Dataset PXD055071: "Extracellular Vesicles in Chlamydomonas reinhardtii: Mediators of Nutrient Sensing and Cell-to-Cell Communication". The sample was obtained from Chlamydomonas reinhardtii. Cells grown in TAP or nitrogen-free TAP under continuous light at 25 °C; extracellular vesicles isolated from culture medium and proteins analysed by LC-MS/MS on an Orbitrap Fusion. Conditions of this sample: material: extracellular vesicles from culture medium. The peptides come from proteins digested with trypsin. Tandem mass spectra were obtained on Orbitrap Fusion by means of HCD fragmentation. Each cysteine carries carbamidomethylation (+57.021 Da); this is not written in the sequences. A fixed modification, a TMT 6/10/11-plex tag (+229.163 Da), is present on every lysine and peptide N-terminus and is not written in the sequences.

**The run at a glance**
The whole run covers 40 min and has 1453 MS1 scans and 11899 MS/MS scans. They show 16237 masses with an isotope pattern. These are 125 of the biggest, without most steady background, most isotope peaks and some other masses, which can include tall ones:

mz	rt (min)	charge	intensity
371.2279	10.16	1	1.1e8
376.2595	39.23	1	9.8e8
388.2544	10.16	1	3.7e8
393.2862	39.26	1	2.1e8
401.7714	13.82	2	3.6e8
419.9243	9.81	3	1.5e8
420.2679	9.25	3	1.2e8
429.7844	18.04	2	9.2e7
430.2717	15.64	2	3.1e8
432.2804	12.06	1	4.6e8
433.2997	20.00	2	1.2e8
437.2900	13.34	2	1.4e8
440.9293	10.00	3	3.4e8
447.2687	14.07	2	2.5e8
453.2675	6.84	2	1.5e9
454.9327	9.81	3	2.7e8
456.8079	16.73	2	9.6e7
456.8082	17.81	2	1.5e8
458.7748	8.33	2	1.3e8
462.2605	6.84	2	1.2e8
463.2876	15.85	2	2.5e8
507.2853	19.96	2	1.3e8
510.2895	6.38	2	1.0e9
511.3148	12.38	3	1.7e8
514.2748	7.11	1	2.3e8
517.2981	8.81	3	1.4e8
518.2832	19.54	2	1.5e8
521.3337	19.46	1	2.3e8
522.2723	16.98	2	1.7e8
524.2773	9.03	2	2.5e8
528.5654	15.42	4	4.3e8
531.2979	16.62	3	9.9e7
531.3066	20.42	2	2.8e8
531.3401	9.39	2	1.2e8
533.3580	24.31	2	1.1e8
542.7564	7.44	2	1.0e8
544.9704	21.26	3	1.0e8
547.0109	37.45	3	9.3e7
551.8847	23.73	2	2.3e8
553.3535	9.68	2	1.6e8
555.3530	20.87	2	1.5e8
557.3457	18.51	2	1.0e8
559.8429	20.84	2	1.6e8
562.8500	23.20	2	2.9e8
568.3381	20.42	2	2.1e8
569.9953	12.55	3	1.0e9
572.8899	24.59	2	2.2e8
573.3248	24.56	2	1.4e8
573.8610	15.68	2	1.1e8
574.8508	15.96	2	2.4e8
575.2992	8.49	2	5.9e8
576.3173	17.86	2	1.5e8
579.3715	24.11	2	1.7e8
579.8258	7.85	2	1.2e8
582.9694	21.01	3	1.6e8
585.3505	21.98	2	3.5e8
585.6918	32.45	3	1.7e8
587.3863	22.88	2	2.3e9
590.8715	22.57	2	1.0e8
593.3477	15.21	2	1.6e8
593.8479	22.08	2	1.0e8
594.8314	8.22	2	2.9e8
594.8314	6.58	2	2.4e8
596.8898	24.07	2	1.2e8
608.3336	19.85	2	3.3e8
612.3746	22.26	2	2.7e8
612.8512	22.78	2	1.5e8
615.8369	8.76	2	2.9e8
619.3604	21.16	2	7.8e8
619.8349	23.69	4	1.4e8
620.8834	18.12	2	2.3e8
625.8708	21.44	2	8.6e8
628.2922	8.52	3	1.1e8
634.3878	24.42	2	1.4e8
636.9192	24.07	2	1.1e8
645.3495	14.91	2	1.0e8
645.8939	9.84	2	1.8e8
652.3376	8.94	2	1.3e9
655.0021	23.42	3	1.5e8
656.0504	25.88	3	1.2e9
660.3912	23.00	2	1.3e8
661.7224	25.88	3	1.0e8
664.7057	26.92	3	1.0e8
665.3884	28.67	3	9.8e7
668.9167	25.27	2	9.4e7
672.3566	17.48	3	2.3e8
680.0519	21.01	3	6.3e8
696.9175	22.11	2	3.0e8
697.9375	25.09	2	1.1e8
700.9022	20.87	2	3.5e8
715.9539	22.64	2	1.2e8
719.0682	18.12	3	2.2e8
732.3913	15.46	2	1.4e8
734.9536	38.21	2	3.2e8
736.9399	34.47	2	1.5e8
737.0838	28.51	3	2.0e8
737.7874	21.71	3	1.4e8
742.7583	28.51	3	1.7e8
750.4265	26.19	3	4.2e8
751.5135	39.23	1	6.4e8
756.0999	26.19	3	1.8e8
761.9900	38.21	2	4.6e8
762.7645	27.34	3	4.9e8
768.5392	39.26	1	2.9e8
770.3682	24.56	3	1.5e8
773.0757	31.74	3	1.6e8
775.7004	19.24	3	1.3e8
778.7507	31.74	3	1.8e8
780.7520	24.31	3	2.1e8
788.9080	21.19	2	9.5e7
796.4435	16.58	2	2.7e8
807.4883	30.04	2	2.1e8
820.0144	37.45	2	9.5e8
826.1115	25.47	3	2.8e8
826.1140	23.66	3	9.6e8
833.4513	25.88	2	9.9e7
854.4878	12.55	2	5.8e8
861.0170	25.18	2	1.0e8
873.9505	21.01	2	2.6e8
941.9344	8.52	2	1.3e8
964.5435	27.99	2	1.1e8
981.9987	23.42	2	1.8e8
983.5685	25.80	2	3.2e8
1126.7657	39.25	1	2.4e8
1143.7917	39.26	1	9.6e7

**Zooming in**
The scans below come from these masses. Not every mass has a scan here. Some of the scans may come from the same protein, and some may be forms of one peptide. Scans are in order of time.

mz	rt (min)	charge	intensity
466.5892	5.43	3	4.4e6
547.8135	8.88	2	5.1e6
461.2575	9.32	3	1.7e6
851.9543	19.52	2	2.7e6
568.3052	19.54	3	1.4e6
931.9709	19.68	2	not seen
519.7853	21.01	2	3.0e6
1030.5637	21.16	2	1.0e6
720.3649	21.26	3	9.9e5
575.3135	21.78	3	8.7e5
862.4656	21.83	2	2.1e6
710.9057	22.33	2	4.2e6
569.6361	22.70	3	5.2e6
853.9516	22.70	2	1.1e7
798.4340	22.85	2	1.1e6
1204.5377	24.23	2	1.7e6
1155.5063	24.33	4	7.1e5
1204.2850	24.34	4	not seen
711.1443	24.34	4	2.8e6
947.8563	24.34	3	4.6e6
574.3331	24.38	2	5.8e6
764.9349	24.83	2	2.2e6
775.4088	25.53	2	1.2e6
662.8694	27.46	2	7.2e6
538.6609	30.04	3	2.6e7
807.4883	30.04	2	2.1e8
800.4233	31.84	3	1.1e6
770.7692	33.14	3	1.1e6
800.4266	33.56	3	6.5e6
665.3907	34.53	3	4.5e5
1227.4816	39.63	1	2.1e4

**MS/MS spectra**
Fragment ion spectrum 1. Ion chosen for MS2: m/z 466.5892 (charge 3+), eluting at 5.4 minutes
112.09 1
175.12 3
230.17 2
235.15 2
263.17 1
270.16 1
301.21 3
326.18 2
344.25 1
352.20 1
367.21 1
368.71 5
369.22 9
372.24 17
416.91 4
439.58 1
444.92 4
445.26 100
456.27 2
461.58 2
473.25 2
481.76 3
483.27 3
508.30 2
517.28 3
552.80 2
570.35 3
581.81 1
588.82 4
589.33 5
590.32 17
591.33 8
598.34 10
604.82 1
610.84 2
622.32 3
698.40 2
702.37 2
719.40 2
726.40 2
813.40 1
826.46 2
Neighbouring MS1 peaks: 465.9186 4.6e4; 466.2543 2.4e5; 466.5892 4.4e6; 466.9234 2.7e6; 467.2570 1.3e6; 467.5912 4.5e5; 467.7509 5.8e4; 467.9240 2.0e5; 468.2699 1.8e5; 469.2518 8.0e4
Likeliest peptide: AAPEQM[+15.9949]RPPR
Probability correct: 99%
Other contenders: none close
Source protein: Beta-ureidopropionase (CHLRE_01g022650v5, A8HPY4)
Fragment assignments:
- 175.12: y1
- 369.22: y3
- 263.17: y4 2+
- 301.21: b1
- 372.24: b2
- 598.34: b4
- 726.40: b5
- 352.20: y3-NH3
- 508.30: y4-NH3
- 344.25: a2
- 570.35: a4
- 698.40: a5
- 445.26: precursor-CH4SO 3+
- 112.09: immonium R-NH3
- 230.17: tag ion

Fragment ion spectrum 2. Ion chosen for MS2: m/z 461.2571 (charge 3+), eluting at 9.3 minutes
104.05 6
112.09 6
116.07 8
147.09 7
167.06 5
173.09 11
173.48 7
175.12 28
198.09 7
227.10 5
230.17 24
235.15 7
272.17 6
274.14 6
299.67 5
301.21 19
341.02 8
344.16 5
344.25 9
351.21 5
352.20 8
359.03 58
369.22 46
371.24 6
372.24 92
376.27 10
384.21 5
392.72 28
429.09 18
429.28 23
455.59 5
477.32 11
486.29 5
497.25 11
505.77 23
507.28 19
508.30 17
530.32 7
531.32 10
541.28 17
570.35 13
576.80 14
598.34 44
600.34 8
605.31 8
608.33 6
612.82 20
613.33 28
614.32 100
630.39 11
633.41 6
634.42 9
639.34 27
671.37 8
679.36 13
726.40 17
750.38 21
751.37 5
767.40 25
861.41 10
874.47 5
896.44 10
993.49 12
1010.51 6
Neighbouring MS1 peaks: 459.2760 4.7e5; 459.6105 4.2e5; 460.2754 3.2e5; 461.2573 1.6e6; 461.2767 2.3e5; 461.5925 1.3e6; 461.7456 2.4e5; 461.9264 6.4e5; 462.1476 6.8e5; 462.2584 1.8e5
Relative to scan 1, the neutral mass is about 16.00 Da lighter. Recurring here: scan 1's b1, b2, b4, b5, y1 and y3.
Likeliest peptide: AAPEQMRPPR
Probability correct: 99%
Other contenders: none close
Source protein: Beta-ureidopropionase (CHLRE_01g022650v5, A8HPY4)
Fragment assignments:
- 175.12: y1
- 272.17: y2
- 369.22: y3
- 392.72: y6 2+
- 1010.51: y8
- 505.77: y8 2+
- 541.28: y9 2+
- 301.21: b1
- 372.24: b2
- 598.34: b4
- 726.40: b5
- 507.28: b7 2+
- 351.21: y3-H2O
- 352.20: y3-NH3
- 508.30: y4-NH3
- 639.34: y5-NH3
- 767.40: y6-NH3
- 384.21: y6-NH3 2+
- 896.44: y7-NH3
- 993.49: y8-NH3
- 497.25: y8-NH3 2+
- 344.25: a2
- 570.35: a4
- 227.10: internal PE
- 104.05: immonium M
- 112.09: immonium R-NH3
- 230.17: tag ion

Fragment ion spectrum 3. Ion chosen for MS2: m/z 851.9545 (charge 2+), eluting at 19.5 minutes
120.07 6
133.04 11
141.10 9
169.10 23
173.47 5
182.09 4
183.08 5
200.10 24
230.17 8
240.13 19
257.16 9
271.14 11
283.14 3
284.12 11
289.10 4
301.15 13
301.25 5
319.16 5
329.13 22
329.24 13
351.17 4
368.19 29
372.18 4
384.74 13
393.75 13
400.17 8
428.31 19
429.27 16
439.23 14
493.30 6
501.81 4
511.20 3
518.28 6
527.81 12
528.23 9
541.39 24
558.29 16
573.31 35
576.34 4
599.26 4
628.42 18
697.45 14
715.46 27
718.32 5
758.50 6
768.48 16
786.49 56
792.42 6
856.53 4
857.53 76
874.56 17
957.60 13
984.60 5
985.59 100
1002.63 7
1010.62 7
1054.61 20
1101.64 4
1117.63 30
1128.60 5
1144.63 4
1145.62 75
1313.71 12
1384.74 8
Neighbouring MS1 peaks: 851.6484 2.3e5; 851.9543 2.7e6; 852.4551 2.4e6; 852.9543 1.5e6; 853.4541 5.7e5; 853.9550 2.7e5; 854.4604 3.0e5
Likeliest peptide: VVLSSAAQCPAAQAT
Probability correct: 99%
Other contenders: none close
Source protein: Flagellar associated protein (CHLRE_02g081050v5, A0A2K3E0J7)
Fragment assignments:
- 120.07: y1
- 319.16: y3
- 558.29: y6
- 718.32: y7
- 329.24: b1
- 428.31: b2
- 541.39: b3
- 628.42: b4
- 715.46: b5
- 786.49: b6
- 857.53: b7
- 985.59: b8
- 1145.62: b9
- 1313.71: b11
- 1384.74: b12
- 301.15: y3-H2O
- 697.45: b5-H2O
- 768.48: b6-H2O
- 1128.60: b9-NH3
- 301.25: a1
- 758.50: a6
- 957.60: a8
- 1117.63: a9
- 141.10: internal PA-CO
- 169.10: internal PA
- 200.10: internal AQ
- 240.13: internal PAA
- 271.14: internal AAQ
- 289.10: internal QC
- 329.13: internal CPA
- 368.19: internal PAAQ
- 400.17: internal CPAA
- 439.23: internal PAAQA
- 133.04: immonium C(cam)
- 230.17: tag ion

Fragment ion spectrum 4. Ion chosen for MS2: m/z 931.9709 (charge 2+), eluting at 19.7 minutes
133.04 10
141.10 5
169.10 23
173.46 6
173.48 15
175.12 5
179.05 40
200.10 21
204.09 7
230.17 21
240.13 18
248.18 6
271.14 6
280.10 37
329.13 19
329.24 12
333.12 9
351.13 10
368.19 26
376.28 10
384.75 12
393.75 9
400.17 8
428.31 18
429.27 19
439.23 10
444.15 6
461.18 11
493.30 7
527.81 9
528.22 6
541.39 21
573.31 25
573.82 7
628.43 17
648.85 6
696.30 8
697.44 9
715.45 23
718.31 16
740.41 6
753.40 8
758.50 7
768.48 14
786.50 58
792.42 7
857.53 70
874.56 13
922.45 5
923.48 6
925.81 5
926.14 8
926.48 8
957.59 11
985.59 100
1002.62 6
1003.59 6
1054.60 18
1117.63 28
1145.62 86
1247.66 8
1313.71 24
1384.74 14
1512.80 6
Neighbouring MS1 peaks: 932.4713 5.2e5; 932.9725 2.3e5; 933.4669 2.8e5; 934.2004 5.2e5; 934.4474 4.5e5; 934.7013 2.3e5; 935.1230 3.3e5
Against scan 3, this peptide measures about 160.03 Da heavier. The peaks in common include that scan's b4, b5, b6, b7, b8, b9, b11 and b12. Moved by the same mass: that scan's y1 to 280.10 (y2 here), y6 to 718.31 (y7 here).
Likeliest peptide: VVLSSAAQCPAAQATC
Probability correct: 99%
Other contenders: none close
Source protein: Flagellar associated protein (CHLRE_02g081050v5, A0A2K3E0J7)
Fragment assignments:
- 179.05: y1
- 280.10: y2
- 351.13: y3
- 718.31: y7
- 329.24: b1
- 428.31: b2
- 541.39: b3
- 628.43: b4
- 715.45: b5
- 786.50: b6
- 857.53: b7
- 985.59: b8
- 1145.62: b9
- 1313.71: b11
- 1384.74: b12
- 1512.80: b13
- 333.12: y3-H2O
- 461.18: y4-H2O
- 697.44: b5-H2O
- 768.48: b6-H2O
- 758.50: a6
- 957.59: a8
- 1117.63: a9
- 141.10: internal PA-CO
- 169.10: internal PA
- 200.10: internal AQ
- 240.13: internal PAA
- 271.14: internal AAQ
- 329.13: internal CPA
- 368.19: internal PAAQ
- 400.17: internal CPAA
- 439.23: internal PAAQA
- 133.04: immonium C(cam)
- 230.17: tag ion

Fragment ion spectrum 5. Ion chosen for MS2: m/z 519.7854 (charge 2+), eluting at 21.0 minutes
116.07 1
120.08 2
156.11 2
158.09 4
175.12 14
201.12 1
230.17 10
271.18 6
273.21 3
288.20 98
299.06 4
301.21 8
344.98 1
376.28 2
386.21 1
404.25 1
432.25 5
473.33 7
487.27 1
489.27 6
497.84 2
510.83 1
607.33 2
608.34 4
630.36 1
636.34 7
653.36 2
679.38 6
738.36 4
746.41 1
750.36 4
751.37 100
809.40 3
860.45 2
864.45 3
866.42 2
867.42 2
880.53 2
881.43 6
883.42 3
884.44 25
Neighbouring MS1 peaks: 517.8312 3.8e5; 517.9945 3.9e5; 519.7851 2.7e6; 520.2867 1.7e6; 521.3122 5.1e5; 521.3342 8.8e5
Likeliest peptide: AMGFDLR
Probability correct: 99%
Other contenders: none close
Source protein: Beta-ureidopropionase (CHLRE_01g022650v5, A8HPY4)
Fragment assignments:
- 175.12: y1
- 288.20: y2
- 607.33: y5
- 738.36: y6
- 301.21: b1
- 432.25: b2
- 489.27: b3
- 636.34: b4
- 751.37: b5
- 864.45: b6
- 158.09: y1-NH3
- 271.18: y2-NH3
- 386.21: y3-NH3
- 273.21: a1
- 404.25: a2
- 608.34: a4
- 120.08: immonium F
- 230.17: tag ion

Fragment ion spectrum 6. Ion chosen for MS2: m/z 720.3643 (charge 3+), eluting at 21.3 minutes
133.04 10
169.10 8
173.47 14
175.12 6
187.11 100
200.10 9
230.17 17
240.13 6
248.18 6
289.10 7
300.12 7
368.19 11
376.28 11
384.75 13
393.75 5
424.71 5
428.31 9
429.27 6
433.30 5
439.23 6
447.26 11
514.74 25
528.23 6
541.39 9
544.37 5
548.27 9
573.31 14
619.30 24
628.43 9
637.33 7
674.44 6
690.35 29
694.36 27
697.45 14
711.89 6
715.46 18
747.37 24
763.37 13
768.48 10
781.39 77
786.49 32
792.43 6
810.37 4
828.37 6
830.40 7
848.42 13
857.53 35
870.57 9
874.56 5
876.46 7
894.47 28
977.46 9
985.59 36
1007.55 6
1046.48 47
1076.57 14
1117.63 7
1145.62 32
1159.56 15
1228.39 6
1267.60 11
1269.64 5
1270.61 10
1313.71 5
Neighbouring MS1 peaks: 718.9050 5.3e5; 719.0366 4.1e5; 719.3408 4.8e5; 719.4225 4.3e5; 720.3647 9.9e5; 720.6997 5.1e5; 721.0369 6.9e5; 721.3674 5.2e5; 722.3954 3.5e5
Against scan 4, this peptide measures about 296.14 Da heavier. The peaks in common include that scan's b3, b4, b5, b6, b7, b8, b9 and b11.
Likeliest peptide: VVLSSAAQCPAAQATCGAPA
Probability correct: 99%
Other contenders: none close
Source protein: Flagellar associated protein (CHLRE_02g081050v5, A0A2K3E0J7)
Fragment assignments:
- 187.11: y2
- 428.31: b2
- 541.39: b3
- 628.43: b4
- 715.46: b5
- 786.49: b6
- 857.53: b7
- 985.59: b8
- 1145.62: b9
- 1313.71: b11
- 169.10: y2-H2O
- 240.13: y3-H2O
- 828.37: y9-H2O
- 697.45: b5-H2O
- 768.48: b6-H2O
- 1117.63: a9
- 289.10: internal CGA
- 368.19: internal PAAQ
- 439.23: internal PAAQA
- 133.04: immonium C(cam)
- 230.17: tag ion

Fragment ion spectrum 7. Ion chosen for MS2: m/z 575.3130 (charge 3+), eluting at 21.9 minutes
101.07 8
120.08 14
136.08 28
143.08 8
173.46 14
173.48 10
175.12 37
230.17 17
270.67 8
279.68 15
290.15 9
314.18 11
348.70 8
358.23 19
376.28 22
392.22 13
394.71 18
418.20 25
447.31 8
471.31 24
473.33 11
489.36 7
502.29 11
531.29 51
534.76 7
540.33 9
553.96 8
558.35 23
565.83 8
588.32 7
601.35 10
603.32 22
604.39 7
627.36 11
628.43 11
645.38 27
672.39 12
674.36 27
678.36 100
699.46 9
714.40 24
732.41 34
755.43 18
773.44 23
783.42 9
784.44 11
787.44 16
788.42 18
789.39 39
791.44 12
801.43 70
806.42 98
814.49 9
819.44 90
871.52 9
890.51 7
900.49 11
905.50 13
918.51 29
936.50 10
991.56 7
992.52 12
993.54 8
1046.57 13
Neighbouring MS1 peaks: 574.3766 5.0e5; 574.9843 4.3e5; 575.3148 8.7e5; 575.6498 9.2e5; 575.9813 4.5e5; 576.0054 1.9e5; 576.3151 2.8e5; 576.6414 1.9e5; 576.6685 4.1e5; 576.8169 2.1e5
Likeliest peptide: QISSSSVQFLQDR
Probability correct: 99%
Other contenders: none close
Source protein: Flagellar associated protein (CHLRE_02g081050v5, A0A2K3E0J7)
Fragment assignments:
- 175.12: y1
- 290.15: y2
- 418.20: y3
- 531.29: y4
- 678.36: y5
- 806.42: y6
- 905.50: y7
- 992.52: y8
- 358.23: b1
- 471.31: b2
- 558.35: b3
- 645.38: b4
- 732.41: b5
- 819.44: b6
- 918.51: b7
- 1046.57: b8
- 789.39: y6-NH3
- 394.71: y6-H2O 2+
- 540.33: b3-H2O
- 627.36: b4-H2O
- 714.40: b5-H2O
- 801.43: b6-H2O
- 900.49: b7-H2O
- 791.44: a6
- 890.51: a7
- 101.07: immonium Q
- 120.08: immonium F
- 230.17: tag ion

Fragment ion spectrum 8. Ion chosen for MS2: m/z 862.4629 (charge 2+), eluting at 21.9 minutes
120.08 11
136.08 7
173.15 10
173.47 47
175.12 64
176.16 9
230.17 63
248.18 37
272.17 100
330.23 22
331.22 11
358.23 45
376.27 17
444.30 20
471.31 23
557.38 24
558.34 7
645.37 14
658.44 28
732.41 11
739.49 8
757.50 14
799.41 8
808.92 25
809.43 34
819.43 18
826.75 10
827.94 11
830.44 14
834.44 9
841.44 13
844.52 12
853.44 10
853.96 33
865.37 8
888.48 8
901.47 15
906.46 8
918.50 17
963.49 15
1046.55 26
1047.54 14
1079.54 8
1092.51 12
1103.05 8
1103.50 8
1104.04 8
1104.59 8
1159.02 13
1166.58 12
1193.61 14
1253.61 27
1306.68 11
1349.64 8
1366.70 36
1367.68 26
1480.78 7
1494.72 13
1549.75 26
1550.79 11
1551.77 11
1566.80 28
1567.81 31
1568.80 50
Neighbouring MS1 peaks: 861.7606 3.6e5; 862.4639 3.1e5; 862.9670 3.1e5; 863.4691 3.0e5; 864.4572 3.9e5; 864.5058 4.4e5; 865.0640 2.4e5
The same neutral mass as scan 7, in a different charge state and at about the same time. Recurring here: scan 7's b2, b3, b4, b5, b6, b7, b8 and y1.
Likeliest peptide: QISSSSVQFLQDR
Probability correct: 99%
Other contenders: none close
Source protein: Flagellar associated protein (CHLRE_02g081050v5, A0A2K3E0J7)
Fragment assignments:
- 175.12: y1
- 1079.54: y9
- 1166.58: y10
- 1253.61: y11
- 1366.70: y12
- 358.23: b1
- 471.31: b2
- 558.34: b3
- 645.37: b4
- 732.41: b5
- 819.43: b6
- 918.50: b7
- 1046.55: b8
- 1349.64: y12-NH3
- 901.47: b7-NH3
- 330.23: a1
- 853.44: precursor-H2O 2+
- 853.96: precursor-NH3 2+
- 120.08: immonium F
- 230.17: tag ion

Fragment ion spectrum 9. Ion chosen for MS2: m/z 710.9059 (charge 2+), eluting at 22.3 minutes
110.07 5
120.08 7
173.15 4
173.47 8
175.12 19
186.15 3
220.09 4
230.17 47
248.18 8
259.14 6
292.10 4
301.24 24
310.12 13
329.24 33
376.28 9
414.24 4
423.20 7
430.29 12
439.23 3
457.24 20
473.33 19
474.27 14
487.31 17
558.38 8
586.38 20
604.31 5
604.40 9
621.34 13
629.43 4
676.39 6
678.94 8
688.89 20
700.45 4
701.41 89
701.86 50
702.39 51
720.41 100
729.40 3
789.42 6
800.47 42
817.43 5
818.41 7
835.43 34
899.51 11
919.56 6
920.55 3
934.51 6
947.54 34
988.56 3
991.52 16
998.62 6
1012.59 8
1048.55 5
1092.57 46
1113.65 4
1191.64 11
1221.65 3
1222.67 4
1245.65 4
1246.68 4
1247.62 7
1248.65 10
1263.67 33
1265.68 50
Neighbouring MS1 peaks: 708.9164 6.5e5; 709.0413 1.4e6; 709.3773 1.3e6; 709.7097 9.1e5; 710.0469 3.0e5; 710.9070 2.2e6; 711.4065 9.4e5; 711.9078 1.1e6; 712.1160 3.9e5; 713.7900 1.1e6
Likeliest peptide: VTGVN[+0.9840]VFPTTR
Probability correct: 99%
Other contenders: none close
Source protein: Flagellar associated protein (CHLRE_02g081050v5, A0A2K3E0J7)
Fragment assignments:
- 175.12: y1
- 474.27: y4
- 621.34: y5
- 720.41: y6
- 835.43: y7
- 934.51: y8
- 991.52: y9
- 1092.57: y10
- 329.24: b1
- 430.29: b2
- 487.31: b3
- 586.38: b4
- 701.41: b5
- 800.47: b6
- 947.54: b7
- 1246.68: b10
- 259.14: y2-NH3
- 457.24: y4-NH3
- 604.31: y5-NH3
- 817.43: y7-H2O
- 818.41: y7-NH3
- 301.24: a1
- 558.38: a4
- 702.39: precursor-NH3 2+
- 120.08: immonium F
- 230.17: tag ion

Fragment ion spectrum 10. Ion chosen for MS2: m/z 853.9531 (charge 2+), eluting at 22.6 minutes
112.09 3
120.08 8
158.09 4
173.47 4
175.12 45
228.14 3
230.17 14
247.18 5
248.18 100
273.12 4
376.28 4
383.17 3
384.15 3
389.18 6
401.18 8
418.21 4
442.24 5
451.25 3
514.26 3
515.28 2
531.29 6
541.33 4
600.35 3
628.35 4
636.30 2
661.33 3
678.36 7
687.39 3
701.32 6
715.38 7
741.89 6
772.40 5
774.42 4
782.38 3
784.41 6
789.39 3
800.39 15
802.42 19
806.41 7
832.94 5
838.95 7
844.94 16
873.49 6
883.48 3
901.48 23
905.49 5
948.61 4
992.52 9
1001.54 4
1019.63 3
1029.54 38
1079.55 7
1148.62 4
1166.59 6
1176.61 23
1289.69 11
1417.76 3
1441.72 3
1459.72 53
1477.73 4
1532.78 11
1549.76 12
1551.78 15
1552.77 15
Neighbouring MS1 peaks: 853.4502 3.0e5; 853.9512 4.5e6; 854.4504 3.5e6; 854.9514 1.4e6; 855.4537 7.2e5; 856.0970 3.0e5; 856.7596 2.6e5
Compared with scan 8, this peptide measures about 17.02 Da lighter. Recurring here: scan 8's y1, y9 and y10. Shifted by that mass: that scan's b3 to 541.33, b4 to 628.35, b5 to 715.38, b6 to 802.42, b7 to 901.48.
Likeliest peptide: Q[-17.0265]ISSSSVQFLQDR
Probability correct: 70%
Other contenders: none close
Source protein: Flagellar associated protein (CHLRE_02g081050v5, A0A2K3E0J7), if the peptide is right
Fragment assignments:
- 175.12: y1
- 418.21: y3
- 531.29: y4
- 678.36: y5
- 806.41: y6
- 905.49: y7
- 992.52: y8
- 1079.55: y9
- 1166.59: y10
- 541.33: b3
- 628.35: b4
- 715.38: b5
- 802.42: b6
- 901.48: b7
- 1029.54: b8
- 1176.61: b9
- 1289.69: b10
- 1417.76: b11
- 1532.78: b12
- 158.09: y1-NH3
- 273.12: y2-NH3
- 401.18: y3-NH3
- 514.26: y4-NH3
- 661.33: y5-NH3
- 789.39: y6-NH3
- 784.41: b6-H2O
- 883.48: b7-H2O
- 600.35: a4
- 687.39: a5
- 774.42: a6
- 873.49: a7
- 1001.54: a8
- 1148.62: a9
- 844.94: precursor-H2O 2+
- 228.14: internal VQ
- 112.09: immonium R-NH3
- 120.08: immonium F
- 230.17: tag ion

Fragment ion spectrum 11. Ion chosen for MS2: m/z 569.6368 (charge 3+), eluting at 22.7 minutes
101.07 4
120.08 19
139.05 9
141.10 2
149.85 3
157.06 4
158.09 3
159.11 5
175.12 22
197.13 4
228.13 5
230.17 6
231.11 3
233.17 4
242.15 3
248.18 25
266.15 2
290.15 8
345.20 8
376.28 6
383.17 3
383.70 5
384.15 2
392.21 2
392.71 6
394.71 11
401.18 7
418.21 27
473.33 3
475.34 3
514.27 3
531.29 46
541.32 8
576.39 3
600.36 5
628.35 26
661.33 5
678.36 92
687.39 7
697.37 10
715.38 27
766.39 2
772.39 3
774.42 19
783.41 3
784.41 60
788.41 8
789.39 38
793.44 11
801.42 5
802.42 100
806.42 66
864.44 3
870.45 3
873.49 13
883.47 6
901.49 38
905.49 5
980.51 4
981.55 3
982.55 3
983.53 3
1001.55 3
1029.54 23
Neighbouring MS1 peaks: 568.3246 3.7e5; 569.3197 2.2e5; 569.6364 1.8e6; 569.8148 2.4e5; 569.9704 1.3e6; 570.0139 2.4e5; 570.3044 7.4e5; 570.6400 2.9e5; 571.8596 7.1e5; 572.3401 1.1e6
Relative to scan 8, the neutral mass is about 17.02 Da lighter. Shared peaks include scan 8's y1. Shifted by that mass: scan 8's b3 to 541.32, b4 to 628.35, b5 to 715.38, b6 to 802.42, b7 to 901.49.
Likeliest peptide: Q[-17.0265]ISSSSVQFLQDR
Probability correct: 70%
Other contenders: none close
Source protein: Flagellar associated protein (CHLRE_02g081050v5, A0A2K3E0J7), if the peptide is right
Fragment assignments:
- 175.12: y1
- 290.15: y2
- 418.21: y3
- 531.29: y4
- 266.15: y4 2+
- 678.36: y5
- 806.42: y6
- 905.49: y7
- 541.32: b3
- 628.35: b4
- 715.38: b5
- 802.42: b6
- 901.49: b7
- 1029.54: b8
- 158.09: y1-NH3
- 401.18: y3-NH3
- 514.27: y4-NH3
- 661.33: y5-NH3
- 788.41: y6-H2O
- 789.39: y6-NH3
- 394.71: y6-H2O 2+
- 697.37: b5-H2O
- 784.41: b6-H2O
- 883.47: b7-H2O
- 600.36: a4
- 687.39: a5
- 774.42: a6
- 873.49: a7
- 1001.55: a8
- 228.13: internal VQ
- 242.15: internal LQ
- 101.07: immonium Q
- 120.08: immonium F
- 230.17: tag ion

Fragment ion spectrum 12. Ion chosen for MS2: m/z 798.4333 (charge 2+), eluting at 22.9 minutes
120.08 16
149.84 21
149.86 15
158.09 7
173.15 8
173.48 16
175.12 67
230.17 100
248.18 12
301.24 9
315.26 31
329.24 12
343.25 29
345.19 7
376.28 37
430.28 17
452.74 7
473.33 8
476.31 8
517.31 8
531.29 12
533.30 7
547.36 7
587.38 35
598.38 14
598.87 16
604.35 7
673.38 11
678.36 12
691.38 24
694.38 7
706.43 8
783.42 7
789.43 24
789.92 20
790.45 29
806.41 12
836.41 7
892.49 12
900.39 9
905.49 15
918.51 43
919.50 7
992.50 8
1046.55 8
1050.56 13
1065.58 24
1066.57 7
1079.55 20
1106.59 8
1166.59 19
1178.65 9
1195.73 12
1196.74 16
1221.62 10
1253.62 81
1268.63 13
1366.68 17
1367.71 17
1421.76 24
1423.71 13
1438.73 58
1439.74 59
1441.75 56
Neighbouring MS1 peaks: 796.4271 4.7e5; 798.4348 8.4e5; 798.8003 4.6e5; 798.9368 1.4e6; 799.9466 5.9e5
Against scan 8, the neutral mass is about 128.06 Da lighter. Recurring here: that scan's y1, y9, y10 and y11. Moved by the same mass: that scan's b2 to 343.25 (b1 here), b3 to 430.28 (b2 here), b4 to 517.31 (b3 here), b5 to 604.35 (b4 here), b6 to 691.38 (b5 here).
Likeliest peptide: ISSSSVQFLQDR
Probability correct: 99%
Other contenders: none close
Source protein: Flagellar associated protein (CHLRE_02g081050v5, A0A2K3E0J7)
Fragment assignments:
- 175.12: y1
- 531.29: y4
- 678.36: y5
- 806.41: y6
- 905.49: y7
- 992.50: y8
- 1079.55: y9
- 1166.59: y10
- 1253.62: y11
- 343.25: b1
- 430.28: b2
- 517.31: b3
- 604.35: b4
- 691.38: b5
- 790.45: b6
- 918.51: b7
- 1065.58: b8
- 1178.65: b9
- 1421.76: b11
- 158.09: y1-NH3
- 673.38: b5-H2O
- 315.26: a1
- 789.43: precursor-H2O 2+
- 789.92: precursor-NH3 2+
- 120.08: immonium F
- 230.17: tag ion

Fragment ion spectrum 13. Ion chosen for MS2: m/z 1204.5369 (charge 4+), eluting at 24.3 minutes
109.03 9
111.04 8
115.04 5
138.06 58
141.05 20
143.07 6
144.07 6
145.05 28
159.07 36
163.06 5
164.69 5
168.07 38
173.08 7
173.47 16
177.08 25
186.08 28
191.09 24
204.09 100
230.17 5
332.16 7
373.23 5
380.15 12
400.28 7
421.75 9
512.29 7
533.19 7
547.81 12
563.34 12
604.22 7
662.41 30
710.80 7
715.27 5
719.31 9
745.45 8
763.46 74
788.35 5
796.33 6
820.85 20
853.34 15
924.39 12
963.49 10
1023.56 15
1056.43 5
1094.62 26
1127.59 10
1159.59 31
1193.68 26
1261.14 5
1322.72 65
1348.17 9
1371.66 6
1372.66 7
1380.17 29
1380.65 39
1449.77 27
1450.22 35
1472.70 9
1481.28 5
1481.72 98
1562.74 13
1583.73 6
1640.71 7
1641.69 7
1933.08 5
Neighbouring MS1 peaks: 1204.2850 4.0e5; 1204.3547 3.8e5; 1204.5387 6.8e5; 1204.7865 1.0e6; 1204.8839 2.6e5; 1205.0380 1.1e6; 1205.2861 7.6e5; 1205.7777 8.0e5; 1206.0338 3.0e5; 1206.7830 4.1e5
Likeliest peptide: VAYVTPYAVEPCM[+15.9949]QALAGGSCN[+2053.7720]R picked at isotope +2
Probability correct: 90%
Other contenders: none close
Source protein: Flagellar associated protein (CHLRE_02g081050v5, A0A2K3E0J7)
Fragment assignments:
- 719.31: y13 2+
- 400.28: b2
- 563.34: b3
- 662.41: b4
- 763.46: b5
- 1023.56: b7
- 1094.62: b8
- 1193.68: b9
- 1322.72: b10
- 710.80: y13-NH3 2+
- 745.45: b5-H2O
- 138.06: ox HexNAc fragment
- 144.07: ox HexNAc fragment
- 168.07: ox HexNAc-2H2O
- 186.08: ox HexNAc-H2O
- 204.09: ox HexNAc
- 1380.17: Y0 2+
- 1481.72: Y1 2+
- 332.16: internal PYA
- 533.19: internal PCM[+15.9949]Q
- 604.22: internal PCM[+15.9949]QA
- 230.17: tag ion

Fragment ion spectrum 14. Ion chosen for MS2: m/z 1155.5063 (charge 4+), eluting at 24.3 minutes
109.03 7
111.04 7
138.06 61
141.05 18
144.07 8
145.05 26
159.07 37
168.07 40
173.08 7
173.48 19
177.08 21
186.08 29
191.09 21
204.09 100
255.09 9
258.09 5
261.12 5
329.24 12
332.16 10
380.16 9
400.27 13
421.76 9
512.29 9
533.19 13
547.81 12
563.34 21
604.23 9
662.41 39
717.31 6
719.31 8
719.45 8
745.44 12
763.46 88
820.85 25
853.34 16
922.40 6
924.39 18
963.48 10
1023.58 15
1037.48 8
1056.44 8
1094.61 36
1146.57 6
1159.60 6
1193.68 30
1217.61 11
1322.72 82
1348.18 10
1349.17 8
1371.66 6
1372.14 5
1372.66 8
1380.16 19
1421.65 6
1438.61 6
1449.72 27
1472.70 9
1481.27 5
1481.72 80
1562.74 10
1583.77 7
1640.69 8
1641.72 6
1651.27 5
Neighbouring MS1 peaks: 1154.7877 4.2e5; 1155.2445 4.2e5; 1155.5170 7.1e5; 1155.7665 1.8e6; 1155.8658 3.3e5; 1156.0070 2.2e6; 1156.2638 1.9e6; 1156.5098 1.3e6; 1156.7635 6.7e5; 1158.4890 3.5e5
Likeliest peptide: not identified

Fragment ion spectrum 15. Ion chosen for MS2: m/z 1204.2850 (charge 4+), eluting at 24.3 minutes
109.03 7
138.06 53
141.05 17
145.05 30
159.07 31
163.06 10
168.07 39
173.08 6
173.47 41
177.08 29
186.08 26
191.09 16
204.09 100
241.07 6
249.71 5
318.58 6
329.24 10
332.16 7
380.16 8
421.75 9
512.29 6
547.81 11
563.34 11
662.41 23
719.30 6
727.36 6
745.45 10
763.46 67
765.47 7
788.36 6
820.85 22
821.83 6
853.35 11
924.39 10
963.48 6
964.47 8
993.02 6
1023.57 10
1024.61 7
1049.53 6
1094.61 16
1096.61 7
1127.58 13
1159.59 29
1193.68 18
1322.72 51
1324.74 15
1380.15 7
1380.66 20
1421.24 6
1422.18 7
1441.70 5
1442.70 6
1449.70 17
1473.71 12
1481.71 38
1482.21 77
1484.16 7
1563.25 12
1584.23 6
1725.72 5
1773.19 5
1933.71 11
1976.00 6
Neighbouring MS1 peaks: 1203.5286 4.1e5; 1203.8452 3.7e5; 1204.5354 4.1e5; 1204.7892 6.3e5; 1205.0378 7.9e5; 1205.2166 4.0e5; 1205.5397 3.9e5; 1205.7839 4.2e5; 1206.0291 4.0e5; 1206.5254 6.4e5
Likeliest peptide: VAYVTPYAVEPCM[+15.9949]QALAGGSCNR plus an N-glycan near 2054 Da; its composition is open, taking the precursor as the M+1 isotope peak
Probability correct: 90%
Other contenders: none close
Source protein: Flagellar associated protein (CHLRE_02g081050v5, A0A2K3E0J7)
Fragment assignments:
- 719.30: y13 2+
- 329.24: b1
- 563.34: b3
- 662.41: b4
- 763.46: b5
- 1023.57: b7
- 1094.61: b8
- 1193.68: b9
- 1322.72: b10
- 745.45: b5-H2O
- 138.06: ox HexNAc fragment
- 168.07: ox HexNAc-2H2O
- 186.08: ox HexNAc-H2O
- 204.09: ox HexNAc
- 1380.15: Y0 2+
- 1481.71: Y1 2+
- 332.16: internal PYA
- 1380.66: Y0 2+ 13C
- 1482.21: Y1 2+ 13C

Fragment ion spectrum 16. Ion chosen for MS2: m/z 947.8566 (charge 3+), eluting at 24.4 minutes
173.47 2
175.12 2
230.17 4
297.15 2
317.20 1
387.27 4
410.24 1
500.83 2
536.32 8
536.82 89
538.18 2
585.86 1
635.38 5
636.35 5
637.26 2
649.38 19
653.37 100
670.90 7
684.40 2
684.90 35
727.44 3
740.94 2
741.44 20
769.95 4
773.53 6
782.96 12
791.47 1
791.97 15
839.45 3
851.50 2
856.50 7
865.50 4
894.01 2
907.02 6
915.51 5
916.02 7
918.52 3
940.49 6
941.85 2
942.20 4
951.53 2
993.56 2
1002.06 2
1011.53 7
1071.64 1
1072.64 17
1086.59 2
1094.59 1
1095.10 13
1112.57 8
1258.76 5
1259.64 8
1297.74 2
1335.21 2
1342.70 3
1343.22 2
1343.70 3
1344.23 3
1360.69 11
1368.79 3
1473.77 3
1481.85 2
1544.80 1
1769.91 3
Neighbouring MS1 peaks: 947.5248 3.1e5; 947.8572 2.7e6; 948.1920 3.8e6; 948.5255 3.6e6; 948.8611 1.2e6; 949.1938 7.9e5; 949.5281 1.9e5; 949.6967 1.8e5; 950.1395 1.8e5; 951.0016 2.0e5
Likeliest peptide: SVKPSDPQAITFTATADPGPLNR
Probability correct: 99%
Other contenders: none close
Source protein: Flagellar associated protein (CHLRE_02g081050v5, A0A2K3E0J7)
Fragment assignments:
- 175.12: y1
- 653.37: y6
- 839.45: y8
- 940.49: y9
- 1011.53: y10
- 1112.57: y11
- 1259.64: y12
- 1360.69: y13
- 1473.77: y14
- 1544.80: y15
- 1769.91: y17
- 317.20: b1
- 773.53: b3
- 387.27: b3 2+
- 1072.64: b6
- 536.82: b6 2+
- 1297.74: b8
- 649.38: b8 2+
- 1368.79: b9
- 684.90: b9 2+
- 741.44: b10 2+
- 791.97: b11 2+
- 865.50: b12 2+
- 916.02: b13 2+
- 1002.06: b15 2+
- 1095.10: b17 2+
- 636.35: y6-NH3
- 782.96: b11-H2O 2+
- 856.50: b12-H2O 2+
- 907.02: b13-H2O 2+
- 993.56: b15-NH3 2+
- 1086.59: b17-NH3 2+
- 941.85: precursor-H2O 3+
- 297.15: internal PQA
- 410.24: internal PQAI
- 230.17: tag ion

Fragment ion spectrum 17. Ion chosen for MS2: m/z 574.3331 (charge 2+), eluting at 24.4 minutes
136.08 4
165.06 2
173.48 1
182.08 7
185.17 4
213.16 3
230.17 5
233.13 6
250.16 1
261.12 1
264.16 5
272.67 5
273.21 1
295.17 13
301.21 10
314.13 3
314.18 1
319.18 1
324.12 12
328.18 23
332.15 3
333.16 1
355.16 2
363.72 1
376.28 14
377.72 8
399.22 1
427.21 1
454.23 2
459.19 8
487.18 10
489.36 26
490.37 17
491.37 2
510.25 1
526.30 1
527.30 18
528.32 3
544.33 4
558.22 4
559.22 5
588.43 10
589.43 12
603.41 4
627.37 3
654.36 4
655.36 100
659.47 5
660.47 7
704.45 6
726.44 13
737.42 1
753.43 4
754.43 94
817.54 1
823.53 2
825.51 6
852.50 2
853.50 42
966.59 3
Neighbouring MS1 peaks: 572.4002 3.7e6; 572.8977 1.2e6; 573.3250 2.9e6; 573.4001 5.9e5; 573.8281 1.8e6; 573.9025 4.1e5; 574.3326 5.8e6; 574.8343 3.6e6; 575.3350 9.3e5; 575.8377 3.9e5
Likeliest peptide: APEQVVLY
Probability correct: 99%
Other contenders: none close
Source protein: Flagellar associated protein (CHLRE_02g081050v5, A0A2K3E0J7)
Fragment assignments:
- 182.08: y1
- 295.17: y2
- 301.21: b1
- 527.30: b3
- 655.36: b4
- 754.43: b5
- 853.50: b6
- 966.59: b7
- 273.21: a1
- 627.37: a4
- 726.44: a5
- 825.51: a6
- 185.17: internal VL-CO
- 213.16: internal VL
- 355.16: internal PEQ
- 454.23: internal PEQV
- 136.08: immonium Y
- 230.17: tag ion

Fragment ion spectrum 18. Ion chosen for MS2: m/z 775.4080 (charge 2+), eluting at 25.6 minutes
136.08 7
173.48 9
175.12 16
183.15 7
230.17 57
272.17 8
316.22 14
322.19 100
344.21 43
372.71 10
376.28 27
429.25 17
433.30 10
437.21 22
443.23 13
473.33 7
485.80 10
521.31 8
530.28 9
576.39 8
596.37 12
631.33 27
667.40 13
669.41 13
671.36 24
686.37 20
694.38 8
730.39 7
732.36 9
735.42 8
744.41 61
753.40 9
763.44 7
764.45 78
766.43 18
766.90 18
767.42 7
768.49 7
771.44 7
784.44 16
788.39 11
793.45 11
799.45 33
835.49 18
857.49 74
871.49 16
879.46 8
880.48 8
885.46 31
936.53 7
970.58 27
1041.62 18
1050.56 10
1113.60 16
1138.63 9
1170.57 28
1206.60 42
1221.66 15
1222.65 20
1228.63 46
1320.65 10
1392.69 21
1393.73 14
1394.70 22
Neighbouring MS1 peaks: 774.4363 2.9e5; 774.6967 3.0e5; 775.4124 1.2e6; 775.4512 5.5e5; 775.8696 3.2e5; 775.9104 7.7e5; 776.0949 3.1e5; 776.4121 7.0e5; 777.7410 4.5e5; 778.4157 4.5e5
Likeliest peptide: NPTQ[+0.9840]ITLDDFR
Probability correct: 95%
Other contenders: none close
Source protein: Flagellar associated protein (CHLRE_02g081050v5, A0A2K3E0J7)
Fragment assignments:
- 175.12: y1
- 322.19: y2
- 437.21: y3
- 879.46: y7
- 1206.60: y10
- 344.21: b1
- 671.36: b4
- 784.44: b5
- 1113.60: b8
- 1228.63: b9
- 766.43: b5-H2O
- 767.42: b5-NH3
- 316.22: a1
- 766.90: precursor-NH3 2+
- 230.17: tag ion

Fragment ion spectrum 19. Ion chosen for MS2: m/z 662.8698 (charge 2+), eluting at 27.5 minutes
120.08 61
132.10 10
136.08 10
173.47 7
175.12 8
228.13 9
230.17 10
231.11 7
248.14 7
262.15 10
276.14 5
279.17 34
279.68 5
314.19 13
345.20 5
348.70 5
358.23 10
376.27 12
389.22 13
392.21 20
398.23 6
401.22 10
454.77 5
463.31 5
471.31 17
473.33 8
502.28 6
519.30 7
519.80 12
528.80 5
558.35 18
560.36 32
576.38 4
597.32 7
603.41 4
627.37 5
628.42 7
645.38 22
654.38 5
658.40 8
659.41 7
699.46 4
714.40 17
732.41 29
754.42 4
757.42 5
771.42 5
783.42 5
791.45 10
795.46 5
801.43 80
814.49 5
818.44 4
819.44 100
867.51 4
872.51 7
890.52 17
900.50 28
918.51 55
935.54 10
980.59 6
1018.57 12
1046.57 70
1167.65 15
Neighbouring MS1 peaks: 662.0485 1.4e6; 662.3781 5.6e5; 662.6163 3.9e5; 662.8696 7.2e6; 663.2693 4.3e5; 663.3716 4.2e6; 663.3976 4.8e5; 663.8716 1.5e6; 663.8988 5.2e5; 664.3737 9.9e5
Against scan 8, this peptide measures about 399.19 Da lighter. Shared peaks include that scan's b1, b2, b3, b4, b5, b6, b7 and b8.
Likeliest peptide: QISSSSVQFL
Probability correct: 99%
Other contenders: none close
Source protein: Flagellar associated protein (CHLRE_02g081050v5, A0A2K3E0J7)
Fragment assignments:
- 132.10: y1
- 279.17: y2
- 358.23: b1
- 471.31: b2
- 558.35: b3
- 645.38: b4
- 732.41: b5
- 819.44: b6
- 918.51: b7
- 1046.57: b8
- 389.22: y3-H2O
- 627.37: b4-H2O
- 714.40: b5-H2O
- 801.43: b6-H2O
- 900.50: b7-H2O
- 791.45: a6
- 890.52: a7
- 1018.57: a8
- 228.13: internal VQ
- 248.14: internal QF-CO
- 276.14: internal QF
- 120.08: immonium F
- 230.17: tag ion

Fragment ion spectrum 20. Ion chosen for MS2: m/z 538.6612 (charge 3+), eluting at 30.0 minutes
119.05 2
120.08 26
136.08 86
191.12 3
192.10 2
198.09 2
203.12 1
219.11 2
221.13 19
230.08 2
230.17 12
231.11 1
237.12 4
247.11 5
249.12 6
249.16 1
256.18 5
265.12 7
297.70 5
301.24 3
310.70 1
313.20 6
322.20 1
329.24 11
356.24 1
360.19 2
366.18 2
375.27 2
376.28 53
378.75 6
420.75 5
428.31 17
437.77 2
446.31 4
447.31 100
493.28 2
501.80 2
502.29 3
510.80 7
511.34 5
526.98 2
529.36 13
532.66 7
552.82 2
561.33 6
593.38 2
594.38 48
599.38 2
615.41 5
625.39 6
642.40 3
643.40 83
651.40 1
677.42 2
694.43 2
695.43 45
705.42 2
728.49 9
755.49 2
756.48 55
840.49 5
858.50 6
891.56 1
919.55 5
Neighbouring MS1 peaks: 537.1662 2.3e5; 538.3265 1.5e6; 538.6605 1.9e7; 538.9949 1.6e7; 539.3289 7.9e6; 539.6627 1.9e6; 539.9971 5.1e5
Likeliest peptide: VVTNLYTFAK
Probability correct: 99%
Other contenders: none close
Source protein: Flagellar associated protein (CHLRE_02g081050v5, A0A2K3E0J7)
Fragment assignments:
- 376.28: y1
- 447.31: y2
- 594.38: y3
- 297.70: y3 2+
- 695.43: y4
- 858.50: y5
- 329.24: b1
- 428.31: b2
- 529.36: b3
- 643.40: b4
- 756.48: b5
- 919.55: b6
- 677.42: y4-H2O
- 840.49: y5-H2O
- 420.75: y5-H2O 2+
- 511.34: b3-H2O
- 625.39: b4-H2O
- 301.24: a1
- 615.41: a4
- 728.49: a5
- 891.56: a6
- 532.66: precursor-H2O 3+
- 191.12: internal FA-CO
- 219.11: internal FA
- 221.13: internal TF-CO
- 231.11: internal TF-H2O
- 237.12: internal YT-CO
- 247.11: internal YT-H2O
- 249.12: internal TF
- 265.12: internal YT
- 120.08: immonium F
- 136.08: immonium Y
- 230.17: tag ion

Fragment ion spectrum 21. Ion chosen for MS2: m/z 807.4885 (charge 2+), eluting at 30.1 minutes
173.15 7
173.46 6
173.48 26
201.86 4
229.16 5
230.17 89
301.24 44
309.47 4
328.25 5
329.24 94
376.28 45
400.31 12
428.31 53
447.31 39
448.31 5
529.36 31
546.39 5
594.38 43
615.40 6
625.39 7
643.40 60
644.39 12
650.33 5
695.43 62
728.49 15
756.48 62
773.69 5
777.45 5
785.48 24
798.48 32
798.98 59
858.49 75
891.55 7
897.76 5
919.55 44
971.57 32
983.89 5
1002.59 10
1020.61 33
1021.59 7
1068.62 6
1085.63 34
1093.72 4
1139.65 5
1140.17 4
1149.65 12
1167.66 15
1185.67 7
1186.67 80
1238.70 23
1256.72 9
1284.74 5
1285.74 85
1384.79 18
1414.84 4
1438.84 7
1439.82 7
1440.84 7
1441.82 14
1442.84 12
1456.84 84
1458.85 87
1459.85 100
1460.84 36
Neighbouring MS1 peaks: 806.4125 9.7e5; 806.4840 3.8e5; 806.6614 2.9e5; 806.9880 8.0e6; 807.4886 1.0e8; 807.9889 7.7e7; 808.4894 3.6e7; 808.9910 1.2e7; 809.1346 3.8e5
The same neutral mass as scan 20, in a different charge state and at about the same time. Recurring here: scan 20's b4, b5, b6, y1, y2, y3, y4 and y5.
Likeliest peptide: VVTNLYTFAK
Probability correct: 99%
Other contenders: none close
Source protein: Flagellar associated protein (CHLRE_02g081050v5, A0A2K3E0J7)
Fragment assignments:
- 376.28: y1
- 447.31: y2
- 594.38: y3
- 695.43: y4
- 858.49: y5
- 971.57: y6
- 1085.63: y7
- 1186.67: y8
- 1285.74: y9
- 329.24: b1
- 428.31: b2
- 529.36: b3
- 643.40: b4
- 756.48: b5
- 919.55: b6
- 1167.66: b8
- 1238.70: b9
- 625.39: b4-H2O
- 1002.59: b7-H2O
- 1149.65: b8-H2O
- 301.24: a1
- 400.31: a2
- 615.40: a4
- 728.49: a5
- 891.55: a6
- 798.48: precursor-H2O 2+
- 798.98: precursor-NH3 2+
- 230.17: tag ion

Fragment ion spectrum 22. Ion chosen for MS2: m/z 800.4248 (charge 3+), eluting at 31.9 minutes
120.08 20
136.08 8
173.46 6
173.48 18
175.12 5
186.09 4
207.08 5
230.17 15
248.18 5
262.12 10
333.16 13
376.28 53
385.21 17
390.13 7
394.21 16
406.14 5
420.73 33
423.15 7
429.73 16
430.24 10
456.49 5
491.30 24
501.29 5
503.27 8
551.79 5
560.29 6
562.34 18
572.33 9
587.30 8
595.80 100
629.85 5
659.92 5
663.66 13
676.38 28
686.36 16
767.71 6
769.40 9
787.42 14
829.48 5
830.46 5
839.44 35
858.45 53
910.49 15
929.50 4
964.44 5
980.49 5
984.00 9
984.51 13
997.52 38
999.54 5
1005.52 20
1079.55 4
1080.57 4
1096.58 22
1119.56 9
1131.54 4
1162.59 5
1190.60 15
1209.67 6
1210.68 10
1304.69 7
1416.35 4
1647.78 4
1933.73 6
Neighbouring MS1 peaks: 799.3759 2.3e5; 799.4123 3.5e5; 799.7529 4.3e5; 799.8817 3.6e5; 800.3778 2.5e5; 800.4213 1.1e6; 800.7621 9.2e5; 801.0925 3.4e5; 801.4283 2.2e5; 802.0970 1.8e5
Likeliest peptide: EAAANTAFNAIVSAYNAN[+0.9840]K
Probability correct: 99%
Other contenders: none close
Source protein: Flagellar associated protein (CHLRE_02g081050v5, A0A2K3E0J7)
Fragment assignments:
- 376.28: y1
- 491.30: y2
- 562.34: y3
- 676.38: y4
- 839.44: y5
- 910.49: y6
- 997.52: y7
- 1096.58: y8
- 1209.67: y9
- 501.29: b3
- 572.33: b4
- 686.36: b5
- 787.42: b6
- 858.45: b7
- 1005.52: b8
- 1119.56: b9
- 1190.60: b10
- 980.49: y7-NH3
- 1079.55: y8-NH3
- 769.40: b6-H2O
- 186.09: internal AN
- 262.12: internal FN
- 333.16: internal AFN
- 120.08: immonium F
- 136.08: immonium Y
- 230.17: tag ion

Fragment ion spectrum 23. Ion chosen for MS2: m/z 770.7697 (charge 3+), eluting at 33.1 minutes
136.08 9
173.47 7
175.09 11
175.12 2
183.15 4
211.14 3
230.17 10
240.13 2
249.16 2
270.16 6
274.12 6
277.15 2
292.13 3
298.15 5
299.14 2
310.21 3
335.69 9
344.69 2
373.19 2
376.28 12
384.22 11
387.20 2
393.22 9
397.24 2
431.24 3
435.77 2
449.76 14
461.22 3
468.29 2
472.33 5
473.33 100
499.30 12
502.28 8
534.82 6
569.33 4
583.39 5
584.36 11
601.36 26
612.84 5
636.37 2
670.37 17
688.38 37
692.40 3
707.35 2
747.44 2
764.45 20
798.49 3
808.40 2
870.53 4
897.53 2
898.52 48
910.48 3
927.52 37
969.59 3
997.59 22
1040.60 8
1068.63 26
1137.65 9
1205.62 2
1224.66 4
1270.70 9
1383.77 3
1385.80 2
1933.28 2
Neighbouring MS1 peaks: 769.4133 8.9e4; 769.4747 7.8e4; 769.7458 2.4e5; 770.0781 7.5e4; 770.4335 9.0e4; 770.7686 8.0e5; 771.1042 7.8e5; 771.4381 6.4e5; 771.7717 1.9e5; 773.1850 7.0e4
Likeliest peptide: NSAVSPLVAW[+15.9949]IYYQPK
Probability correct: 90%
Other contenders: none close
Source protein: Flagellar associated protein (CHLRE_02g081050v5, A0A2K3E0J7)
Fragment assignments:
- 376.28: y1
- 473.33: y2
- 764.45: y4
- 927.52: y5
- 1040.60: y6
- 431.24: b2
- 502.28: b3
- 601.36: b4
- 688.38: b5
- 898.52: b7
- 997.59: b8
- 1068.63: b9
- 1270.70: b10
- 584.36: y3-NH3
- 910.48: y5-NH3
- 670.37: b5-H2O
- 870.53: a7
- 969.59: a8
- 183.15: internal PL-CO
- 211.14: internal PL
- 249.16: internal IY-CO
- 274.12: internal AW[+15.9949]
- 277.15: internal IY
- 292.13: internal YQ
- 310.21: internal PLV
- 373.19: internal VAW[+15.9949]
- 387.20: internal AW[+15.9949]I
- 397.24: internal VSPL
- 136.08: immonium Y
- 230.17: tag ion

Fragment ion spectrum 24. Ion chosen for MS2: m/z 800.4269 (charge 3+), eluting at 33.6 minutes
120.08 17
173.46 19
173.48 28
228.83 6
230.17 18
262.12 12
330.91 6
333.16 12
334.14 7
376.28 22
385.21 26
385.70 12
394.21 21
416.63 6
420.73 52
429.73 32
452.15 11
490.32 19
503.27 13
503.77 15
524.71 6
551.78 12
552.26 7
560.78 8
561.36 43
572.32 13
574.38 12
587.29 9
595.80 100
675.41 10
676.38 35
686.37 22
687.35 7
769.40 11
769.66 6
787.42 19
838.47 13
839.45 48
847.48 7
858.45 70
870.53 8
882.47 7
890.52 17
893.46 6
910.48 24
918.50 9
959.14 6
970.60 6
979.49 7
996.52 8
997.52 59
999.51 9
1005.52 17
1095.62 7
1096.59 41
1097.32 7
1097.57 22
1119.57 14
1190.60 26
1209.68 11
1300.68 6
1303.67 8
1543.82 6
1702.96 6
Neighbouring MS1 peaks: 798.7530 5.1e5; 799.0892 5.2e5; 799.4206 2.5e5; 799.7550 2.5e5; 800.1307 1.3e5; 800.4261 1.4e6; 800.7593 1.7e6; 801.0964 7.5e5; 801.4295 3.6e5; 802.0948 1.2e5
Same precursor as scan 22, but 2 min later. A modification may sit on another residue here, which would move the fragments between the two sites. The peaks in common include scan 22's b10, y1, y4, y5, y6, y7, y8 and y9.
Likeliest peptide: EAAANTAFNAIVSAYN[+0.9840]ANK
Probability correct: 99%
Other contenders: none close
Source protein: Flagellar associated protein (CHLRE_02g081050v5, A0A2K3E0J7)
Fragment assignments:
- 376.28: y1
- 490.32: y2
- 561.36: y3
- 676.38: y4
- 839.45: y5
- 910.48: y6
- 997.52: y7
- 1096.59: y8
- 1209.68: y9
- 572.32: b4
- 686.37: b5
- 787.42: b6
- 858.45: b7
- 1005.52: b8
- 1119.57: b9
- 1190.60: b10
- 1303.67: b11
- 893.46: y6-NH3
- 979.49: y7-H2O
- 769.40: b6-H2O
- 262.12: internal FN
- 333.16: internal AFN
- 120.08: immonium F
- 230.17: tag ion

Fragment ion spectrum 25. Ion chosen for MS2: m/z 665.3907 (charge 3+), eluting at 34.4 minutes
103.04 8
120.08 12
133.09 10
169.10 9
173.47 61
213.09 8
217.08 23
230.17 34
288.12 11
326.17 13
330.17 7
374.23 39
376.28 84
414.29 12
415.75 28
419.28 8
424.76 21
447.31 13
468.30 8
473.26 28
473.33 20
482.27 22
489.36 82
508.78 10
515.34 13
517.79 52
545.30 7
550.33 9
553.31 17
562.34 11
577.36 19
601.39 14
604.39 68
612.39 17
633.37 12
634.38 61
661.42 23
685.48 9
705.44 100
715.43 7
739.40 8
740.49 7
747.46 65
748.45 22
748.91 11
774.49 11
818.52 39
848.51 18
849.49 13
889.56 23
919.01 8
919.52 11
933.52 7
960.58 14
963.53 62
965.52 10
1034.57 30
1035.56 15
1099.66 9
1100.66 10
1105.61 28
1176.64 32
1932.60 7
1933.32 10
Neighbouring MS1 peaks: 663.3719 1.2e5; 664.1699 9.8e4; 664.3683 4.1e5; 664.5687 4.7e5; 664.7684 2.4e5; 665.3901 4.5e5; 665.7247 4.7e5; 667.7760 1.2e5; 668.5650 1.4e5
Likeliest peptide: ALYGLTDAAALTDLK
Probability correct: 99%
Other contenders: none close
Source protein: Flagellar associated protein (CHLRE_02g081050v5, A0A2K3E0J7)
Fragment assignments:
- 376.28: y1
- 489.36: y2
- 604.39: y3
- 705.44: y4
- 818.52: y5
- 889.56: y6
- 414.29: b2
- 577.36: b3
- 634.38: b4
- 747.46: b5
- 848.51: b6
- 963.53: b7
- 1034.57: b8
- 1105.61: b9
- 1176.64: b10
- 217.08: internal TD
- 288.12: internal TDA
- 330.17: internal LTD
- 230.17: tag ion

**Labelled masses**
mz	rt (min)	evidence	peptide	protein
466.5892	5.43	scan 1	AAPEQM[+15.9949]RPPR	Beta-ureidopropionase (A8HPY4)
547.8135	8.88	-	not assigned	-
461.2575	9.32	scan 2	AAPEQMRPPR	Beta-ureidopropionase (A8HPY4)
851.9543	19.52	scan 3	VVLSSAAQCPAAQAT	Flagellar associated protein (A0A2K3E0J7)
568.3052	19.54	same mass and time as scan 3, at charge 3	VVLSSAAQCPAAQAT	Flagellar associated protein (A0A2K3E0J7)
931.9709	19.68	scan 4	VVLSSAAQCPAAQATC	Flagellar associated protein (A0A2K3E0J7)
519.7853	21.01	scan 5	AMGFDLR	Beta-ureidopropionase (A8HPY4)
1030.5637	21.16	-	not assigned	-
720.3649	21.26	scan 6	VVLSSAAQCPAAQATCGAPA	Flagellar associated protein (A0A2K3E0J7)
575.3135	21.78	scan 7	QISSSSVQFLQDR	Flagellar associated protein (A0A2K3E0J7)
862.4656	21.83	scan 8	QISSSSVQFLQDR	Flagellar associated protein (A0A2K3E0J7)
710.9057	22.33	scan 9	VTGVN[+0.9840]VFPTTR	Flagellar associated protein (A0A2K3E0J7)
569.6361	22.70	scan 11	Q[-17.0265]ISSSSVQFLQDR (uncertain)	Flagellar associated protein (A0A2K3E0J7), if the peptide is right
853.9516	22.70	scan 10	Q[-17.0265]ISSSSVQFLQDR (uncertain)	Flagellar associated protein (A0A2K3E0J7), if the peptide is right
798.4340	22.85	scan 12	ISSSSVQFLQDR	Flagellar associated protein (A0A2K3E0J7)
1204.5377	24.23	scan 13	VAYVTPYAVEPCM[+15.9949]QALAGGSCN[+2053.7720]R picked at isotope +2	Flagellar associated protein (A0A2K3E0J7)
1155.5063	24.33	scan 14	not assigned	-
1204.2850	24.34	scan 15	VAYVTPYAVEPCM[+15.9949]QALAGGSCNR carrying about 2054 Da of N-glycan of unsettled composition, taking the precursor as the M+1 isotope peak	Flagellar associated protein (A0A2K3E0J7)
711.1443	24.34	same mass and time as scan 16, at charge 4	SVKPSDPQAITFTATADPGPLNR	Flagellar associated protein (A0A2K3E0J7)
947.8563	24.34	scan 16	SVKPSDPQAITFTATADPGPLNR	Flagellar associated protein (A0A2K3E0J7)
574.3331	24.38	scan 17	APEQVVLY	Flagellar associated protein (A0A2K3E0J7)
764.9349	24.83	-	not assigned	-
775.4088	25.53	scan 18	NPTQ[+0.9840]ITLDDFR	Flagellar associated protein (A0A2K3E0J7)
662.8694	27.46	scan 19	QISSSSVQFL	Flagellar associated protein (A0A2K3E0J7)
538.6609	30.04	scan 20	VVTNLYTFAK	Flagellar associated protein (A0A2K3E0J7)
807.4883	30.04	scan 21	VVTNLYTFAK	Flagellar associated protein (A0A2K3E0J7)
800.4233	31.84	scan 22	EAAANTAFNAIVSAYNAN[+0.9840]K	Flagellar associated protein (A0A2K3E0J7)
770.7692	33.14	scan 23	NSAVSPLVAW[+15.9949]IYYQPK	Flagellar associated protein (A0A2K3E0J7)
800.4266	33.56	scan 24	EAAANTAFNAIVSAYN[+0.9840]ANK	Flagellar associated protein (A0A2K3E0J7)
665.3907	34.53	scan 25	ALYGLTDAAALTDLK	Flagellar associated protein (A0A2K3E0J7)
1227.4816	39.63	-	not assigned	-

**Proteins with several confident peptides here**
- Scans 1, 2 and 5: 2 peptides of Beta-ureidopropionase (CHLRE_01g022650v5, A8HPY4). These scans cover residues 56-62 and 68-77 of its 393 residues.
- Scans 3, 4, 6, 7, 8, 9, 12, 13, 15, 16, 17, 18, 19, 20, 21, 22, 23, 24 and 25: 15 peptides of Flagellar associated protein (CHLRE_02g081050v5, A0A2K3E0J7). These scans cover residues 37-60, 79-88, 142-164, 182-204, 218-236, 246-261, 269-276, 347-372 and 441-460 of its 529 residues. Scans 10 and 11 may belong here too.